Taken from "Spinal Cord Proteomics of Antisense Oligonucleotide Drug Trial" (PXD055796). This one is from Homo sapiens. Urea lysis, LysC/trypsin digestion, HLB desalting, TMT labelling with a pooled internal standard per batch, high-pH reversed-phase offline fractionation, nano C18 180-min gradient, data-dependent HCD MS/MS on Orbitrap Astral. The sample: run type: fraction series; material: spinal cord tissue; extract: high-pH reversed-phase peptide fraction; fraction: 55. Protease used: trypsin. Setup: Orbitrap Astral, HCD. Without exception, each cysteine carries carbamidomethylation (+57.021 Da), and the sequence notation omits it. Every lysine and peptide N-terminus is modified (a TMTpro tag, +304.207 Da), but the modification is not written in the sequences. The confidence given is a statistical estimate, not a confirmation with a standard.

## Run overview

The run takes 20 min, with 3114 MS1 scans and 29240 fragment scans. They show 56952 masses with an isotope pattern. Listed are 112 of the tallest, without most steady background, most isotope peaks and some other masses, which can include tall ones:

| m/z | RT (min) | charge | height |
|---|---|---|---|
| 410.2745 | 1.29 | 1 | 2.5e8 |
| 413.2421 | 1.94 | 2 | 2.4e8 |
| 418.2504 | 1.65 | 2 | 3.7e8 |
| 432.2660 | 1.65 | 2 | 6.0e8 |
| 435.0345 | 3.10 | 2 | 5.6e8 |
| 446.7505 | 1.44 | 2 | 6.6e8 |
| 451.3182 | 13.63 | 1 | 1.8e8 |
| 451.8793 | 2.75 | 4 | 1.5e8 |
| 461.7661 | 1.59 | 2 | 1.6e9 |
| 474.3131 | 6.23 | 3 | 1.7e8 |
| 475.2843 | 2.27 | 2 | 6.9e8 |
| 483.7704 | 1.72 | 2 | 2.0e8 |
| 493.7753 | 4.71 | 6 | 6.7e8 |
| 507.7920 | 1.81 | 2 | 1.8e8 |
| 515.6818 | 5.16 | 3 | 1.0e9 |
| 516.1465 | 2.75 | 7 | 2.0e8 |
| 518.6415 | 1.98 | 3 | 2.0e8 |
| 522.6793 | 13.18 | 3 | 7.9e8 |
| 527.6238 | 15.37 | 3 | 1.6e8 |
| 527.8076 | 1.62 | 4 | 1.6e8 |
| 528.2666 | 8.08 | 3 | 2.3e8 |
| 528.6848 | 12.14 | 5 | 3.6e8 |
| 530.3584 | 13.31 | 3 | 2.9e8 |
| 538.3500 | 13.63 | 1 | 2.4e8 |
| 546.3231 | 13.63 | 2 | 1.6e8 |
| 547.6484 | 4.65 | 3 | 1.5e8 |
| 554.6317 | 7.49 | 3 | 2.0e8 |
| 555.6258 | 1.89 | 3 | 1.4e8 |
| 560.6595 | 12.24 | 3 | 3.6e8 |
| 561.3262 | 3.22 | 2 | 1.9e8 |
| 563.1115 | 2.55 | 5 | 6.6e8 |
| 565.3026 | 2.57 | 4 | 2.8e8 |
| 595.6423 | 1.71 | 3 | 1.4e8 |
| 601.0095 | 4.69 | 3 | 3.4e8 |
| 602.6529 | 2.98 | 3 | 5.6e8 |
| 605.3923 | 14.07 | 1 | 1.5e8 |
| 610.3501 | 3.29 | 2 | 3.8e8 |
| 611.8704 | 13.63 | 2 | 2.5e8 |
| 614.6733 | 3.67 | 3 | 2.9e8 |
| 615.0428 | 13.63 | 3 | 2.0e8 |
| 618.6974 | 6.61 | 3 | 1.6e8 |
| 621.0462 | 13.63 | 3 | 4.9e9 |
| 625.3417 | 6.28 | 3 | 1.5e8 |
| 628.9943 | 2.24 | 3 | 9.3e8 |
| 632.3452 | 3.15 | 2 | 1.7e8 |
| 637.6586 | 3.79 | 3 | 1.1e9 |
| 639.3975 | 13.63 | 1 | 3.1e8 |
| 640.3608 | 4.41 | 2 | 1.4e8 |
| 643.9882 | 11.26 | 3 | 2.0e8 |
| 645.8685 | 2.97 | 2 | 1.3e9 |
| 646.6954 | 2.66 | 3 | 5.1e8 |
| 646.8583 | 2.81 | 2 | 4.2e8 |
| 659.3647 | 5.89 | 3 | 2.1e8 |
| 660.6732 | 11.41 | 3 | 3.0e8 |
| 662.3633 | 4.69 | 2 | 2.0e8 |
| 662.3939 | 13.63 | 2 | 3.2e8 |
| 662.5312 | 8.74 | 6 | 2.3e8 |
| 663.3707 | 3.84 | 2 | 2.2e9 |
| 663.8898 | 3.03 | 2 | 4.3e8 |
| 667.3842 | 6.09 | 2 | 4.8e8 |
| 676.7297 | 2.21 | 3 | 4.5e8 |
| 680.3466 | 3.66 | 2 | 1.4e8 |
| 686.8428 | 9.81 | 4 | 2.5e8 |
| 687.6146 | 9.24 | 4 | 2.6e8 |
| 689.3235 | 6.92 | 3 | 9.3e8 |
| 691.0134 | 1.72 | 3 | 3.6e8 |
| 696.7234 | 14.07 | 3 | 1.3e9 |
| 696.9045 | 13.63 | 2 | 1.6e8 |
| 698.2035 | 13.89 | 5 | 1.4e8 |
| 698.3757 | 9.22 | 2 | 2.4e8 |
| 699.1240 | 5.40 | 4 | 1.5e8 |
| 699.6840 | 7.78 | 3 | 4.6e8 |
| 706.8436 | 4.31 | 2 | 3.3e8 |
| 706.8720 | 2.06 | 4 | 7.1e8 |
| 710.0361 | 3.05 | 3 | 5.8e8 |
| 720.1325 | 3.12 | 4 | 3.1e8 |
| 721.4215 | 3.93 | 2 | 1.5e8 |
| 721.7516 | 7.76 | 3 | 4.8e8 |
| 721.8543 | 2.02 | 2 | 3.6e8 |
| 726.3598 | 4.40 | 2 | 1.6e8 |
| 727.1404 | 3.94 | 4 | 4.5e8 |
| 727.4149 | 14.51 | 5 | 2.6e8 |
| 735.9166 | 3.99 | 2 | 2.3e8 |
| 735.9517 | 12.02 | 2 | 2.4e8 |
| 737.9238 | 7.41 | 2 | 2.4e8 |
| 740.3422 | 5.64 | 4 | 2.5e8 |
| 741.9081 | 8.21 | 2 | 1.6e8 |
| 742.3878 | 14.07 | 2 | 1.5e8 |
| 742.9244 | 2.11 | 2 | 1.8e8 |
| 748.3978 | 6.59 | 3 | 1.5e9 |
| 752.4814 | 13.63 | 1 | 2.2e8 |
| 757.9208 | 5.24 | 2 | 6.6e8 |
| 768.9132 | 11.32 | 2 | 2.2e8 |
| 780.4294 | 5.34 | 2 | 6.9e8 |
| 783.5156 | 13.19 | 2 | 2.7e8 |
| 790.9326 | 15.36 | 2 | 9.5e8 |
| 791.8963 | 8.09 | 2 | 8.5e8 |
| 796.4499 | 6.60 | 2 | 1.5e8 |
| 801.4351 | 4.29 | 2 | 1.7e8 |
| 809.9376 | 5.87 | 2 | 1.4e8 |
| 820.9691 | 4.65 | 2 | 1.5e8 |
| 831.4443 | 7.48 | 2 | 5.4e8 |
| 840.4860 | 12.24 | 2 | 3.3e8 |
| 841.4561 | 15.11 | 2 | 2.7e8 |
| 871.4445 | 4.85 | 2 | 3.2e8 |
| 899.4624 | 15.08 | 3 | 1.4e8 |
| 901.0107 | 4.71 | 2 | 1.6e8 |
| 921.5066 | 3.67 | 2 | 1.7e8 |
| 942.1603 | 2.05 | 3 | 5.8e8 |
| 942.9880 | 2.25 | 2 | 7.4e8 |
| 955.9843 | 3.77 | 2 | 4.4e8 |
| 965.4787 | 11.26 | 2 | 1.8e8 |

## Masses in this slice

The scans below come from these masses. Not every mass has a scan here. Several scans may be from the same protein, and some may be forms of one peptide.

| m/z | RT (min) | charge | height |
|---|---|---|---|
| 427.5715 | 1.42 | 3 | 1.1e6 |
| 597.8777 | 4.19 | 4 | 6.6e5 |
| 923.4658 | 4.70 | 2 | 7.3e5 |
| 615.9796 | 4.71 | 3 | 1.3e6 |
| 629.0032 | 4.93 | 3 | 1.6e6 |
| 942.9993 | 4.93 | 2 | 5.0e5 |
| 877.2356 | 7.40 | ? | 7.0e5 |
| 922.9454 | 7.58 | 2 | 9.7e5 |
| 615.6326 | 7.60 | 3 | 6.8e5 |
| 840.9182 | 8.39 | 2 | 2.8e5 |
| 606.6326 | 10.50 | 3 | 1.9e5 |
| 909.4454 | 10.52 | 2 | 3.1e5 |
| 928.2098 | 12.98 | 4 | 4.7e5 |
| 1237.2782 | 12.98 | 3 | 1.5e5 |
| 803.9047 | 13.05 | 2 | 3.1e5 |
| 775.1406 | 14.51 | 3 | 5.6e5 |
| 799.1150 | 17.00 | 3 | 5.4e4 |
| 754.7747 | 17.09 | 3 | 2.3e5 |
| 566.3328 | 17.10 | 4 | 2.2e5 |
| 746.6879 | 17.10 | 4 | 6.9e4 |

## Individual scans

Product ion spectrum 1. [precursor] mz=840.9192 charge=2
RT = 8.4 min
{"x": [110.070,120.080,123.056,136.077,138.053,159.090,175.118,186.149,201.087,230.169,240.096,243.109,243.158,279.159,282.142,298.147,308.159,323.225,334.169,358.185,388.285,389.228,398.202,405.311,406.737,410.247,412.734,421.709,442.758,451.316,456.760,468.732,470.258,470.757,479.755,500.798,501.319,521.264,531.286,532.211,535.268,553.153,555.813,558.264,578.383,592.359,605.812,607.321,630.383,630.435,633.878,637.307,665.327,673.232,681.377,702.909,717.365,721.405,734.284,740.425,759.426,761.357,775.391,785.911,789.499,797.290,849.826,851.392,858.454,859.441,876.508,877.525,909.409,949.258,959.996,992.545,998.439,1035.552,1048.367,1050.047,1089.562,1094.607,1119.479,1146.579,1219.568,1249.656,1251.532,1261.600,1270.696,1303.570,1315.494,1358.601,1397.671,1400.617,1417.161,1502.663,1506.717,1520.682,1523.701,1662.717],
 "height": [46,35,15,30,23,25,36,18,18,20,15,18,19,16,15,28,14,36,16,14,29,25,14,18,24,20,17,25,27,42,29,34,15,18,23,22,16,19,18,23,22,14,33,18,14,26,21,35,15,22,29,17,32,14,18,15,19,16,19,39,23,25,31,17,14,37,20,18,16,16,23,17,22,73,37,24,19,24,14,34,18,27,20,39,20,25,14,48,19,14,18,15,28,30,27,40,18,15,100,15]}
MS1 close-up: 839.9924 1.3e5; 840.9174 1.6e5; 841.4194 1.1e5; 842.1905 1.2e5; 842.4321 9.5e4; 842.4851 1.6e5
Best candidate: DDGMQIWGAVER [probable]
From: Polyunsaturated fatty acid lipoxygenase ALOX15B (ALOX15B, O15296)
Matched peaks: y1 +R = 175.118; y5 = 531.286; y6 +W = 717.365; y8++ +QI = 479.755; y9 +M = 1089.562; y10 +G = 1146.579; y11 +D = 1261.600; b2 +DD = 535.268; b5 +GMQ = 851.392; b11 = 1506.717; y8-H2O++ = 470.757; W immonium = 159.090

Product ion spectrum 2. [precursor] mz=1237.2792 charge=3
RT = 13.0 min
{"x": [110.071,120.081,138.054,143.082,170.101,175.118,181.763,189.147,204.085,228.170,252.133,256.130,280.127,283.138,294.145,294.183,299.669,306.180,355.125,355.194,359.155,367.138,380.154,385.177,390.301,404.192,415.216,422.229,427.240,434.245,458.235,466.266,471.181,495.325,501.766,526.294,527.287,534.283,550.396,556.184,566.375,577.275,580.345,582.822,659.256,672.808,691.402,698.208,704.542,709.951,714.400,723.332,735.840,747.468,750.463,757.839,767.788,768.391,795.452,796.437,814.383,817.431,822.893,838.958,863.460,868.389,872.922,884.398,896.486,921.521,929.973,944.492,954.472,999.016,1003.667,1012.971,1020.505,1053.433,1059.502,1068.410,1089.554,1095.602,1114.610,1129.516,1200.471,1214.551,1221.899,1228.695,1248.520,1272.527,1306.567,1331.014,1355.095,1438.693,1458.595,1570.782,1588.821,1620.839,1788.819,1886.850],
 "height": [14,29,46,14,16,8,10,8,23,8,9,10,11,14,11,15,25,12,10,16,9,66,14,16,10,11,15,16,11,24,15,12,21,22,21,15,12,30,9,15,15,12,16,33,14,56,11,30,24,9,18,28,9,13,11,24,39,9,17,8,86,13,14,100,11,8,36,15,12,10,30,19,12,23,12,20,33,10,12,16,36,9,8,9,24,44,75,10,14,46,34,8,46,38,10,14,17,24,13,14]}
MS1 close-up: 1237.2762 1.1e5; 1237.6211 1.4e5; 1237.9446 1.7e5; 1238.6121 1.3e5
Best candidate: DNPHFENGETSIVISDVLPGGPADGLLQENDR [probable]
From: Tight junction protein 2 (TJP2, Q9UDY2)
Matched peaks: y1 +R = 175.118; y3 +ND = 404.192; y9 = 1059.502; y14 = 1438.693; y21++ = 1089.554; b2 +DN = 534.283; b4 +PH = 768.391; b5++ +F = 458.235; b9++ = 672.808; b10++ +T = 723.332; b13++ +SIV = 872.922; b11-H2O++ = 757.839; b12-H2O++ = 814.383; internal-GGPA = 283.138; internal-VISD = 415.216; H immonium = 110.071; F immonium = 120.081

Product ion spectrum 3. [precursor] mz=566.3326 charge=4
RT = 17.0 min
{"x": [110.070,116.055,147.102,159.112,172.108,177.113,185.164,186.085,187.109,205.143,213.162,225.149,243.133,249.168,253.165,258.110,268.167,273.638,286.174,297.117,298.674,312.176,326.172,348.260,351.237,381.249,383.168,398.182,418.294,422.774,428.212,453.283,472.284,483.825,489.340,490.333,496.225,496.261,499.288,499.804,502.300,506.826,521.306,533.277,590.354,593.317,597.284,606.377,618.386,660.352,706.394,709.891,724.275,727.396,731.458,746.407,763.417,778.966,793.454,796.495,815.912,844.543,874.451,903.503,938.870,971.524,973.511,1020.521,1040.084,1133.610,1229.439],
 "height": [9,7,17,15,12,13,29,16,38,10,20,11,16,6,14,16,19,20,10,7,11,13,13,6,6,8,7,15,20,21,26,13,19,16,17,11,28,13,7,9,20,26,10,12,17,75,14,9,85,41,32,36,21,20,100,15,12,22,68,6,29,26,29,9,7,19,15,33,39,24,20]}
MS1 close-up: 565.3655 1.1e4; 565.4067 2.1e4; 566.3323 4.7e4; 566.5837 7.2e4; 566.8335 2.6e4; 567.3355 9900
Best candidate: LAELLVSVLEQGLPPSHR [secure]
From: Chaperone Ric-8A (RIC8A, Q9NPQ8)
Matched peaks: y2 +HR = 312.176; y4 +PS = 496.261; y5 +P = 593.317; y6 +L = 706.394; y7 +G = 763.417; y9 +EQ = 1020.521; y10 +L = 1133.610; y12++ +SV = 660.352; y13++ +V = 709.891; b1 +L = 418.294; b2 +A = 489.340; b3 +E = 618.386; b4 +L = 731.458; b5 +L = 844.543; y7-NH3 = 746.407; y8-NH3 = 874.451; internal-VSV = 286.174; internal-LEQG = 428.212; H immonium = 110.070

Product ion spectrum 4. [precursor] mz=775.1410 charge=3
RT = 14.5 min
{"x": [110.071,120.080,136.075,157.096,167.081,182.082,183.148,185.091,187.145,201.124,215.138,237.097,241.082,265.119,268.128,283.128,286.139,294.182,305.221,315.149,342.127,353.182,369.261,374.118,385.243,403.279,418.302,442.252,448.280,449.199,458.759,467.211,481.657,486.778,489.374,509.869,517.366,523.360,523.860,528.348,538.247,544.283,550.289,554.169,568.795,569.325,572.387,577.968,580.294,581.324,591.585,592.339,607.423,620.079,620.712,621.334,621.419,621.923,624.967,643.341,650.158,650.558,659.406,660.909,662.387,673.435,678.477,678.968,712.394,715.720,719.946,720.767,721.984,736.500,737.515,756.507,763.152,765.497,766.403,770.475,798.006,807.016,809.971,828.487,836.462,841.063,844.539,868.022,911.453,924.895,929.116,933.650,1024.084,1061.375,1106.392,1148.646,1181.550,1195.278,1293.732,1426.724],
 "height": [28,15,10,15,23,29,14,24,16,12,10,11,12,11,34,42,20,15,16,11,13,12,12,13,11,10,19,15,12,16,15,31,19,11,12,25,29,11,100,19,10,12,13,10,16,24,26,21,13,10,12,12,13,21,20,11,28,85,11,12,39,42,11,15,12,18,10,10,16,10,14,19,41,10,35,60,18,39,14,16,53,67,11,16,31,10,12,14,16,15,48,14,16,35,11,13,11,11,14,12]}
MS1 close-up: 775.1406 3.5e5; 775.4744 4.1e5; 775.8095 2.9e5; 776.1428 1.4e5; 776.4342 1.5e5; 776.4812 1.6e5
Best candidate: KPVIPVLSSTILPSTY [secure]
From: Phosphoinositide 3-kinase regulatory subunit 4 (PIK3R4, Q99570)
Matched peaks: y1 +Y = 182.082; y2 +T = 283.128; y4 +PS = 467.211; y5 +L = 580.294; b1 +K = 737.515; b1++ = 369.261; b3 +PV = 933.650; b4++ +I = 523.860; b5++ +P = 572.387; b6++ +V = 621.923; b7++ +L = 678.477; b8++ +S = 721.984; b9++ +S = 765.497; b12++ +TIL = 929.116; y2-H2O = 265.119; y4-H2O = 449.199; b9-H2O++ = 756.507; b10-H2O++ = 807.016; internal-PST-H2O = 268.128; internal-PST = 286.139; Y immonium = 136.075

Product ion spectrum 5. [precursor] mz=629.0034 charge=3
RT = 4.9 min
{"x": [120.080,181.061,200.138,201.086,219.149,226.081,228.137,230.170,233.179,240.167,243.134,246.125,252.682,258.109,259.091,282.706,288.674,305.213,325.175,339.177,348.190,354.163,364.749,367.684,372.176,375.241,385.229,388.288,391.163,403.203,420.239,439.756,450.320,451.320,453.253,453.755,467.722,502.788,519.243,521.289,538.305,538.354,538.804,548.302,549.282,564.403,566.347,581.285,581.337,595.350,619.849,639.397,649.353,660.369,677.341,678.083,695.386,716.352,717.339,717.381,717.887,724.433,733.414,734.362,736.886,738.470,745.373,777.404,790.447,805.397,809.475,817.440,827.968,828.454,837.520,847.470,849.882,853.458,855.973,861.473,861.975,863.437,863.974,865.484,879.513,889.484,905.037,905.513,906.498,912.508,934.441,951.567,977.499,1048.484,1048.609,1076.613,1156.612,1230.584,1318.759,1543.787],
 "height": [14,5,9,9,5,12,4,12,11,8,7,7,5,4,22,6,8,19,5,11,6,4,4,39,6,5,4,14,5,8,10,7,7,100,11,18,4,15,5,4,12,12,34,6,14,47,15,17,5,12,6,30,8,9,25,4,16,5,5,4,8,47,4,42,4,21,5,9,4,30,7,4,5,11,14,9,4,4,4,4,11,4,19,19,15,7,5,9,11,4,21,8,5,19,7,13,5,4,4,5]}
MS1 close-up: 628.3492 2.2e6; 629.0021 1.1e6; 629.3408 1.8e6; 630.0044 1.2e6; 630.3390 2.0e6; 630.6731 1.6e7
Best candidate: DEQGAENLCIK [secure]
From: Phosphatidylinositol 4-kinase alpha (PI4KA, P42356)
Matched peaks: y1 +K = 451.320; y2 +I = 564.403; y2++ = 282.706; y3 +C = 724.433; y4 +L = 837.520; y5 +N = 951.567; b1 +D = 420.239; b2 +E = 549.282; b3 +Q = 677.341; b4 +G = 734.362; b5 +A = 805.397; b6 +E = 934.441; b7 +N = 1048.484; b4-H2O = 716.352; b4-NH3 = 717.339; a2 = 521.289; a5 = 777.404; internal-GAE = 258.109; tag ion = 305.213

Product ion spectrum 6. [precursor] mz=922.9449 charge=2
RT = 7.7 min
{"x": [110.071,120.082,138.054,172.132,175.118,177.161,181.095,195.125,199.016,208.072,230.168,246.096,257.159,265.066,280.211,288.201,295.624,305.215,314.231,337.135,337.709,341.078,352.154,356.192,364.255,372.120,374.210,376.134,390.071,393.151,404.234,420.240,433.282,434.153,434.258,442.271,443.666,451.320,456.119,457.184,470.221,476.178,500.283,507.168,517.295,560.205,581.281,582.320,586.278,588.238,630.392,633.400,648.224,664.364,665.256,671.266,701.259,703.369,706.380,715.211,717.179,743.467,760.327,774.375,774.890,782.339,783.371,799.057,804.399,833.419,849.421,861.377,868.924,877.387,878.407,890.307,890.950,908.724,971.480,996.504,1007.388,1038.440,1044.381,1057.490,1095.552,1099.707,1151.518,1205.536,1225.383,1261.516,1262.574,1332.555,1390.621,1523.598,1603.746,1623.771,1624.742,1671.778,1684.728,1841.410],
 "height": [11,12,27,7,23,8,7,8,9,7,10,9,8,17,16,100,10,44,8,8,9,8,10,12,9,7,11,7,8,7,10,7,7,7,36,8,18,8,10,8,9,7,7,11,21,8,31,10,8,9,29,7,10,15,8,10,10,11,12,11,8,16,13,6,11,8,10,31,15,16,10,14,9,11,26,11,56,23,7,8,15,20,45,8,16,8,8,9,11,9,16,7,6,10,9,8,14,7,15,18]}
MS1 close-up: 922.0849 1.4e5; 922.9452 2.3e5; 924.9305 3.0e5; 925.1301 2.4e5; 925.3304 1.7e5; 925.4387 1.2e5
Best candidate: EM(+15.99)LICTNMEDLR [secure]
From: Septin-10 (SEPTIN10, Q9P0V9)
Matched peaks: y1 +R = 175.118; y2 +L = 288.201; y7 = 878.407; y8 +C = 1038.440; y9 +I = 1151.518; b1 +E = 434.258; b2 +M(+15.99) = 581.281; y6-NH3 = 760.327; y7-NH3 = 861.377; b2-CH4SO = 517.295; b4-CH4SO = 743.467; p-CH4SO++ = 890.950; tag ion = 305.215

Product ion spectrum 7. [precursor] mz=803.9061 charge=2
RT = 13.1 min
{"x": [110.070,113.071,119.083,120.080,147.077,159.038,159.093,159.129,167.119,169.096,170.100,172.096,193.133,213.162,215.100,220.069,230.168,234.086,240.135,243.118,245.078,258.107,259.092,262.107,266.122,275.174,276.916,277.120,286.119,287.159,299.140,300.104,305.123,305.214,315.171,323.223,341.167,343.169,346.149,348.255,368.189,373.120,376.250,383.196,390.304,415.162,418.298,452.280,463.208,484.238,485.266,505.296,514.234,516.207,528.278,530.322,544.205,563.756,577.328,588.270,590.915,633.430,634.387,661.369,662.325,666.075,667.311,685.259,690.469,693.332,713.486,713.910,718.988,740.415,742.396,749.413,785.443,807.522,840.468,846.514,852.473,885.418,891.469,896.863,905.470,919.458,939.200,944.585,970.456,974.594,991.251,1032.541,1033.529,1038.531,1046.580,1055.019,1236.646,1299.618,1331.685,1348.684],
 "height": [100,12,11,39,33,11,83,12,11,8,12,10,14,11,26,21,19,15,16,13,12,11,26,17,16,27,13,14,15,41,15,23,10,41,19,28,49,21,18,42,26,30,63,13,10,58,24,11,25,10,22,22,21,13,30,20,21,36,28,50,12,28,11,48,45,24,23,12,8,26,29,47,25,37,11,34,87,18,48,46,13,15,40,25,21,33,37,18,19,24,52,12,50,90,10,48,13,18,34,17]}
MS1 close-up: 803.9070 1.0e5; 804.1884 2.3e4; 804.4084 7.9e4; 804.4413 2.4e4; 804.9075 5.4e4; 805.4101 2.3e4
Best candidate: APGMEELIWEQ [favoured]
From: Tight junction protein 2 (TJP2, Q9UDY2), if the peptide is right
Matched peaks: y1 +Q = 147.077; b1 +A = 376.250; b3 +PG = 530.322; b4 +M = 661.369; b6 +EE = 919.458; b7 +L = 1032.541; b9 +IW = 1331.685; y2-H2O = 258.107; y2-NH3 = 259.092; a1 = 348.255; W immonium = 159.093; tag ion = 305.214

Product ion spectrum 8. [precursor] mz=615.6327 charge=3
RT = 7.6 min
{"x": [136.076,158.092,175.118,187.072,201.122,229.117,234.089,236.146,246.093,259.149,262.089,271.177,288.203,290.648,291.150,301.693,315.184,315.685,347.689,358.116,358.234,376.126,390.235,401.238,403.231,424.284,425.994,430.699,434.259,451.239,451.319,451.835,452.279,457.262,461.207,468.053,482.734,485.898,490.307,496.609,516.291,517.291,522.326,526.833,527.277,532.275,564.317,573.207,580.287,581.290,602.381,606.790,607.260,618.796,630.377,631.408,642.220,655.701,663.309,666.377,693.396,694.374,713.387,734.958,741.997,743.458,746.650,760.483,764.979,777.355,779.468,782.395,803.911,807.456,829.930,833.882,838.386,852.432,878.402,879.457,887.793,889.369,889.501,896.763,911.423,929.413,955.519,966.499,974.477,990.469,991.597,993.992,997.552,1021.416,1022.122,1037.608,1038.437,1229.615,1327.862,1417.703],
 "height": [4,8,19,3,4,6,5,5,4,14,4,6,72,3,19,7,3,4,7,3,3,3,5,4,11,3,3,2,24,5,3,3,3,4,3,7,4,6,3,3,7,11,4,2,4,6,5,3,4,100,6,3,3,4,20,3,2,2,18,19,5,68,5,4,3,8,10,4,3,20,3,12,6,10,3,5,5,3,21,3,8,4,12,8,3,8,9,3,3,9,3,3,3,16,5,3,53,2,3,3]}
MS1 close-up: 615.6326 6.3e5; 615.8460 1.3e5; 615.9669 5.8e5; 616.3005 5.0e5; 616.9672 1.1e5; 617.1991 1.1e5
Same neutral mass as scan 6, at another charge and at about the same time. Shared peaks include that scan's b1, b2, y1, y2, y7 and y8.
Best candidate: EM(+15.99)LICTNMEDLR [secure]
From: Septin-10 (SEPTIN10, Q9P0V9)
Matched peaks: y1 +R = 175.118; y2 +L = 288.203; y3 +D = 403.231; y4 +E = 532.275; y5 +M = 663.309; y6 +N = 777.355; y7 +T = 878.402; y8 +C = 1038.437; b1 +E = 434.259; b2 +M(+15.99) = 581.290; b3 +L = 694.374; b4 +I = 807.456; y1-NH3 = 158.092; y2-NH3 = 271.177; y7-H2O++ = 430.699; y8-NH3 = 1021.416; b2-CH4SO = 517.291; b3-CH4SO = 630.377; b4-CH4SO = 743.458; a3 = 666.377; a4 = 779.468; internal-DL-CO = 201.122; internal-DL = 229.117; internal-CTN-H2O = 358.116; internal-CTN = 376.126

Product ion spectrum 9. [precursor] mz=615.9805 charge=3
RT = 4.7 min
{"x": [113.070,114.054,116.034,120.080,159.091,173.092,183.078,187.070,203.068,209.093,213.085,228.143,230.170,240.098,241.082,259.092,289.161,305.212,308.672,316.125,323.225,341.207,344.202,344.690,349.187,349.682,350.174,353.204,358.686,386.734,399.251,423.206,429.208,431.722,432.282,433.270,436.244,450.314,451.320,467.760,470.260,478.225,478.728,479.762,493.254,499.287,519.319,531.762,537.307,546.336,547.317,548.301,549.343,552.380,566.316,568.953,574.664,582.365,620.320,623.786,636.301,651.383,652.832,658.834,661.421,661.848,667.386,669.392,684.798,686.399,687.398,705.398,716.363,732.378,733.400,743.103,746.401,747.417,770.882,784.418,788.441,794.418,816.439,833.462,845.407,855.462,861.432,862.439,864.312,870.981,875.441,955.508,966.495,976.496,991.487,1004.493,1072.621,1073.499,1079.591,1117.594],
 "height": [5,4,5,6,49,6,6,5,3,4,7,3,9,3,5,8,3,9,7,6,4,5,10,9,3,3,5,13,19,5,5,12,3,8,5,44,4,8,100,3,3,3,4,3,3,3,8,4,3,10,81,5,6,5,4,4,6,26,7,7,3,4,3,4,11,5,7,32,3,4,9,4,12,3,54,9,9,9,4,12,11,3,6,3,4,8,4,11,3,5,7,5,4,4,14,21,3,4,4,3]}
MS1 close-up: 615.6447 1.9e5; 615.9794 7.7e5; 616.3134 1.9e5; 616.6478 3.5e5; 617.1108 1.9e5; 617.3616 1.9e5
Best candidate: QNWEEADSMK [secure]
From: TNF receptor-associated factor 3 (TRAF3, Q13114)
Matched peaks: y1 +K = 451.320; y2 +M = 582.365; y3 +S = 669.392; y4 +D = 784.418; y5 +A = 855.462; b1 +Q = 433.270; b2 +N = 547.317; b3 +W = 733.400; b4 +E = 862.439; b5 +E = 991.487; y3-H2O = 651.383; y6-H2O = 966.495; b3-NH3 = 716.363; b4-NH3 = 845.407; a2 = 519.319; a3 = 705.398; internal-AD = 187.070; internal-DS = 203.068; internal-EE-H2O = 241.082; internal-EE = 259.092; W immonium = 159.091; tag ion = 305.212

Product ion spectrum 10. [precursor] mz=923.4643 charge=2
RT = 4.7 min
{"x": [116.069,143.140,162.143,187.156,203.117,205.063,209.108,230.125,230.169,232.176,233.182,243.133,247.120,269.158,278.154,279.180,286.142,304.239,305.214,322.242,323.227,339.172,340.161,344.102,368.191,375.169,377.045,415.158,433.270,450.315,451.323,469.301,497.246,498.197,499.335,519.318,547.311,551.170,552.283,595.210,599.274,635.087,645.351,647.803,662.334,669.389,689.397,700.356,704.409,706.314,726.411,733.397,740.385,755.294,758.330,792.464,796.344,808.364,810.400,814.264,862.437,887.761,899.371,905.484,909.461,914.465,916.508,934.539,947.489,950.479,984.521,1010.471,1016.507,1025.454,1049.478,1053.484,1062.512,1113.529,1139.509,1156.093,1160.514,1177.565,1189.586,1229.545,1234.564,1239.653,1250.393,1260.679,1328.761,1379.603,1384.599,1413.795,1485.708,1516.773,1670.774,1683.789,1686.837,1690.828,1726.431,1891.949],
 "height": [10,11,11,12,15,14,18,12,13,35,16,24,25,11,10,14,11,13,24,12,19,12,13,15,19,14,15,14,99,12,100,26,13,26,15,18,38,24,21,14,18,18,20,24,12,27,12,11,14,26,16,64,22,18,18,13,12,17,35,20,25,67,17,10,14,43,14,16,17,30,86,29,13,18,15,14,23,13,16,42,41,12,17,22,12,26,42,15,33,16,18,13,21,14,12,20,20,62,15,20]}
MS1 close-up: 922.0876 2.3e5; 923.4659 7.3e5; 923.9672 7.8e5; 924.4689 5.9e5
Same neutral mass as scan 9, at another charge and at about the same time. Shared peaks include scan 9's b1, b2, b3, b4, y1 and y3.
Best candidate: QNWEEADSMK [secure]
From: TNF receptor-associated factor 3 (TRAF3, Q13114)
Matched peaks: y1 +K = 451.323; y3 +SM = 669.389; y7 = 1113.529; b1 +Q = 433.270; b2 +N = 547.311; b3 +W = 733.397; b4 +E = 862.437; b6 +EA = 1062.512; b7 +D = 1177.565; b7-NH3 = 1160.514; a2 = 519.318; p-H2O++ = 914.465; tag ion = 305.214

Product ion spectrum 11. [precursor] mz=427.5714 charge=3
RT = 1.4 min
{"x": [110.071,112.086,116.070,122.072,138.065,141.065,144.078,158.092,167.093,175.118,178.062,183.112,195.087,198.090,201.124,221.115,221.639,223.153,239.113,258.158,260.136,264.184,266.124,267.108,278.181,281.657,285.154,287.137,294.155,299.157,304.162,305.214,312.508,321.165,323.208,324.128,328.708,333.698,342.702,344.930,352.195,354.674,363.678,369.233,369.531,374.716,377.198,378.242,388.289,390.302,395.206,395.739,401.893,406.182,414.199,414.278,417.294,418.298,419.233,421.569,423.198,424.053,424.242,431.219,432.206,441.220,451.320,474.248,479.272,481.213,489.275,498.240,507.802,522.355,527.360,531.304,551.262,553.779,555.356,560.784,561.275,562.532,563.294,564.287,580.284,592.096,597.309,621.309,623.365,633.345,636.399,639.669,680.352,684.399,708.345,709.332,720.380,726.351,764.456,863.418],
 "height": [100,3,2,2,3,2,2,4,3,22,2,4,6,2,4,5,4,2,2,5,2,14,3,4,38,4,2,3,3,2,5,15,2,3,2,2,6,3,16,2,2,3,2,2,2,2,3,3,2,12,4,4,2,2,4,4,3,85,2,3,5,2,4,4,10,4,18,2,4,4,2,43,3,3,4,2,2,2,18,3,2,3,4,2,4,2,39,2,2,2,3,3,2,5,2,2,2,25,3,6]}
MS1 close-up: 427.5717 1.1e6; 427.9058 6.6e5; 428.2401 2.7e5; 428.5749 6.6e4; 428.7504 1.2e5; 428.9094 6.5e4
Best candidate: LHEVGHER [secure]
From: Liprin-alpha-1 (PPFIA1, Q13136)
Matched peaks: y1 +R = 175.118; y2 +E = 304.162; y3 +H = 441.220; y3++ = 221.115; y4 +G = 498.240; y5 +V = 597.309; y5++ = 299.157; y6 +E = 726.351; y6++ = 363.678; y7 +H = 863.418; y7++ = 432.206; b1 +L = 418.298; b2 +H = 555.356; b2++ = 278.181; b3 +E = 684.399; b3++ = 342.702; b6++ +VGH = 489.275; y1-NH3 = 158.092; y2-NH3 = 287.137; y4-NH3 = 481.213; y5-NH3 = 580.284; y6-H2O = 708.345; y6-NH3 = 709.332; y6-H2O++ = 354.674; y7-H2O++ = 423.198; b3-H2O++ = 333.698; a1 = 390.302; a2 = 527.360; p-H2O+++ = 421.569; internal-GH-CO = 167.093; internal-GH = 195.087; internal-HE-CO = 239.113; internal-HE = 267.108; internal-VGH = 294.155; internal-GHE = 324.128; H immonium = 110.071; R-NH3 immonium = 112.086; tag ion = 305.214

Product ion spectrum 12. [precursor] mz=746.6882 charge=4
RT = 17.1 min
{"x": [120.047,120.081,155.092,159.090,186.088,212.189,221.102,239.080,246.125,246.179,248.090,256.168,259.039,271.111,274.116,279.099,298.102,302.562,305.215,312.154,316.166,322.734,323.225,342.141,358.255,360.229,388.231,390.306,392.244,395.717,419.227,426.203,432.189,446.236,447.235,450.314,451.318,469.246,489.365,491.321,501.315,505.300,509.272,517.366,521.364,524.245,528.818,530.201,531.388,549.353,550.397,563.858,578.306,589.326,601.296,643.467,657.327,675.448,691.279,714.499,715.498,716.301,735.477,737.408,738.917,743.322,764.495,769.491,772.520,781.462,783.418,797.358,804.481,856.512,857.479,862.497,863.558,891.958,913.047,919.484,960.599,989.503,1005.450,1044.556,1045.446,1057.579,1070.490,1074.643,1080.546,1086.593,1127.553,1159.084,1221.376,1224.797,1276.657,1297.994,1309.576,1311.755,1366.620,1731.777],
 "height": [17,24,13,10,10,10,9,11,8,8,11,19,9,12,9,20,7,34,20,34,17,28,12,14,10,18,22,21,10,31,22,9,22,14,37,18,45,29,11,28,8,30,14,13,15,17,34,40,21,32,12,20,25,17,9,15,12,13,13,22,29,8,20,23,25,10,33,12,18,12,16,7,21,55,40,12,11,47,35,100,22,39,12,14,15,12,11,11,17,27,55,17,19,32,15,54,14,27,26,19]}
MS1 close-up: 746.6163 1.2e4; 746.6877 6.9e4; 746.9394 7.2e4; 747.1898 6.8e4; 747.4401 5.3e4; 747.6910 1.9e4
Best candidate: LLLAGGTSGIVSWLSTYPVDVVK [probable]
From: Mitochondrial basic amino acids transporter (SLC25A29, Q8N8R3)
Matched peaks: y1 +K = 451.318; y2 +V = 550.397; y4 +DV = 764.495; y5 +V = 863.558; y6 +P = 960.599; y9 +STY = 1311.755; b2 +LL = 531.388; b4 +LA = 715.498; b5 +G = 772.520; b9 = 1074.643; a1 = 390.306; W immonium = 159.090; tag ion = 305.215

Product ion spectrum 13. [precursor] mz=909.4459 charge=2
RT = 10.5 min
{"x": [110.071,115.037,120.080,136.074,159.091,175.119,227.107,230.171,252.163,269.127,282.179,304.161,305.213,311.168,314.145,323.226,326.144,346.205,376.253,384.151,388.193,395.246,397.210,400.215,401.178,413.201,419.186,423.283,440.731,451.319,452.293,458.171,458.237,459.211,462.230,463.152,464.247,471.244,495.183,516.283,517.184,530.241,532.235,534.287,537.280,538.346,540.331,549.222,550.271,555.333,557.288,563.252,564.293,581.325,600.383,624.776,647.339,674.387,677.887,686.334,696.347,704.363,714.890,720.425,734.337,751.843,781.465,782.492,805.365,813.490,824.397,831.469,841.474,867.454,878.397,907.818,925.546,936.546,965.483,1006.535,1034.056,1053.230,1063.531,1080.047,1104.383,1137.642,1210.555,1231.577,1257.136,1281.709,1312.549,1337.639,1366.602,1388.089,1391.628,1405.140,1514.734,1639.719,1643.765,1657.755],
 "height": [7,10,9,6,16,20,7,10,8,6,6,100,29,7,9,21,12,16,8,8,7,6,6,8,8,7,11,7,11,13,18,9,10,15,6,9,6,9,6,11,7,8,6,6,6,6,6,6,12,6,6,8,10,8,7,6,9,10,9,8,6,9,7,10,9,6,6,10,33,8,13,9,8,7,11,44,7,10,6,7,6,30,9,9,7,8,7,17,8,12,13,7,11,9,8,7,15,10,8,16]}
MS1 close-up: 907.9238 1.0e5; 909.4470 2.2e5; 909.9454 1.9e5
Best candidate: FEFIGDAVTDDER [secure]
From: Rho GTPase-activating protein 10 (ARHGAP10, A1A4S6)
Matched peaks: y1 +R = 175.119; y2 +E = 304.161; y3 +D = 419.186; y6 +VTD = 734.337; y7 +A = 805.365; y12 = 1366.602; b2 +FE = 581.325; b4 +FI = 841.474; b11 = 1514.734; b12 +E = 1643.765; y3-H2O = 401.178; y4-NH3 = 517.184; F immonium = 120.080; tag ion = 305.213

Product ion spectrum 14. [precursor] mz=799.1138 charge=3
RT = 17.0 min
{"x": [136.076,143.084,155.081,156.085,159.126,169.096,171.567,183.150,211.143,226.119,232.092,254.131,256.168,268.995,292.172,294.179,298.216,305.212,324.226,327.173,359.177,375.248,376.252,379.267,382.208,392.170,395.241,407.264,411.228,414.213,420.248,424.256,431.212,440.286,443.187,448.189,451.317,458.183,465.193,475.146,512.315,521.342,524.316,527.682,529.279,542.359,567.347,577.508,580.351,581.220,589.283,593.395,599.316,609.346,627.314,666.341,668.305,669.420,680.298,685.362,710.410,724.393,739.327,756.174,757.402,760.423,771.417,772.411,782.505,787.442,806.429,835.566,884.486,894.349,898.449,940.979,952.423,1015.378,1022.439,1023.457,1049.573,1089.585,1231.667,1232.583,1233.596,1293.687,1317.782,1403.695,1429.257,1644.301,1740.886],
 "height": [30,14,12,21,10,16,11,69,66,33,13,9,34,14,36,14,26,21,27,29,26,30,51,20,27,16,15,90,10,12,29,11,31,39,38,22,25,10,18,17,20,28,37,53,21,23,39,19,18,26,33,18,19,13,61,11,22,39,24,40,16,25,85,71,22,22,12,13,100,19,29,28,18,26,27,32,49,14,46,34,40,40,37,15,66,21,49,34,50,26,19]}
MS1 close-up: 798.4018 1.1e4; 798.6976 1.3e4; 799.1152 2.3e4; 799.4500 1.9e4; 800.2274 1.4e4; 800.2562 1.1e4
Best candidate: APPVLPLLGPLAPDAWFCR with an M+1 precursor [probable]
From: Polyunsaturated fatty acid lipoxygenase ALOX15B (ALOX15B, O15296)
Matched peaks: y4 = 668.305; y5 +A = 739.327; y8 +APD = 1022.439; y10 +PL = 1232.583; b1 +A = 376.252; b4 +PPV = 669.420; b5 +L = 782.505; y3-NH3 = 465.193; a3 = 542.359; tag ion = 305.212; y10 isotope = 1233.596

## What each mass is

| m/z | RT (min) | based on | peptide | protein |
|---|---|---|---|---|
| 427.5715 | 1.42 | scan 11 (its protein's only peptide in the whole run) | LHEVGHER | PPFIA1 (rests on one peptide) |
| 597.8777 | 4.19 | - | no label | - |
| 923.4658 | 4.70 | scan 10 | QNWEEADSMK | TRAF3 |
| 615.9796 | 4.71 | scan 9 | QNWEEADSMK | TRAF3 |
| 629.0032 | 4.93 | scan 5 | DEQGAENLCIK | PI4KA |
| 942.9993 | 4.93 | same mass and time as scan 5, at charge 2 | DEQGAENLCIK | PI4KA |
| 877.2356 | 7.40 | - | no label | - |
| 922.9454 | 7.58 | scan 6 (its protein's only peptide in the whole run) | EM(+15.99)LICTNMEDLR | SEPTIN10 (rests on one peptide) |
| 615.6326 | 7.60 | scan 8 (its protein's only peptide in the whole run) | EM(+15.99)LICTNMEDLR | SEPTIN10 (rests on one peptide) |
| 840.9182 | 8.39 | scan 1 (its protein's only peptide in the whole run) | DDGMQIWGAVER | ALOX15B (rests on one peptide) |
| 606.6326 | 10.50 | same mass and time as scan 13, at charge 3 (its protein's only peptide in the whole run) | FEFIGDAVTDDER | ARHGAP10 (rests on one peptide) |
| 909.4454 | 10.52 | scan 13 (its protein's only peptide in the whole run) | FEFIGDAVTDDER | ARHGAP10 (rests on one peptide) |
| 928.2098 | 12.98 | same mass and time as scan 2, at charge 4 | DNPHFENGETSIVISDVLPGGPADGLLQENDR | TJP2 |
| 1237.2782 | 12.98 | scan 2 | DNPHFENGETSIVISDVLPGGPADGLLQENDR | TJP2 |
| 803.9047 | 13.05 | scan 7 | APGMEELIWEQ (uncertain) | TJP2, if the peptide is right |
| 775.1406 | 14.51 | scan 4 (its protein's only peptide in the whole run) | KPVIPVLSSTILPSTY | PIK3R4 (rests on one peptide) |
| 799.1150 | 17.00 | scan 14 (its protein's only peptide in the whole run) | APPVLPLLGPLAPDAWFCR with an M+1 precursor | ALOX15B (rests on one peptide) |
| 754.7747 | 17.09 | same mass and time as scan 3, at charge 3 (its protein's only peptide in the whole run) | LAELLVSVLEQGLPPSHR | RIC8A (rests on one peptide) |
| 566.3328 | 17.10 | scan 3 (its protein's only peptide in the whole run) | LAELLVSVLEQGLPPSHR | RIC8A (rests on one peptide) |
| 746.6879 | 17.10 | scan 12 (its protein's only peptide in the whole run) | LLLAGGTSGIVSWLSTYPVDVVK | SLC25A29 (rests on one peptide) |

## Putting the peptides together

- Scans 1 and 14: 2 peptides of Polyunsaturated fatty acid lipoxygenase ALOX15B (ALOX15B, O15296). These scans cover residues 72-90 and 475-486 of its 676 residues.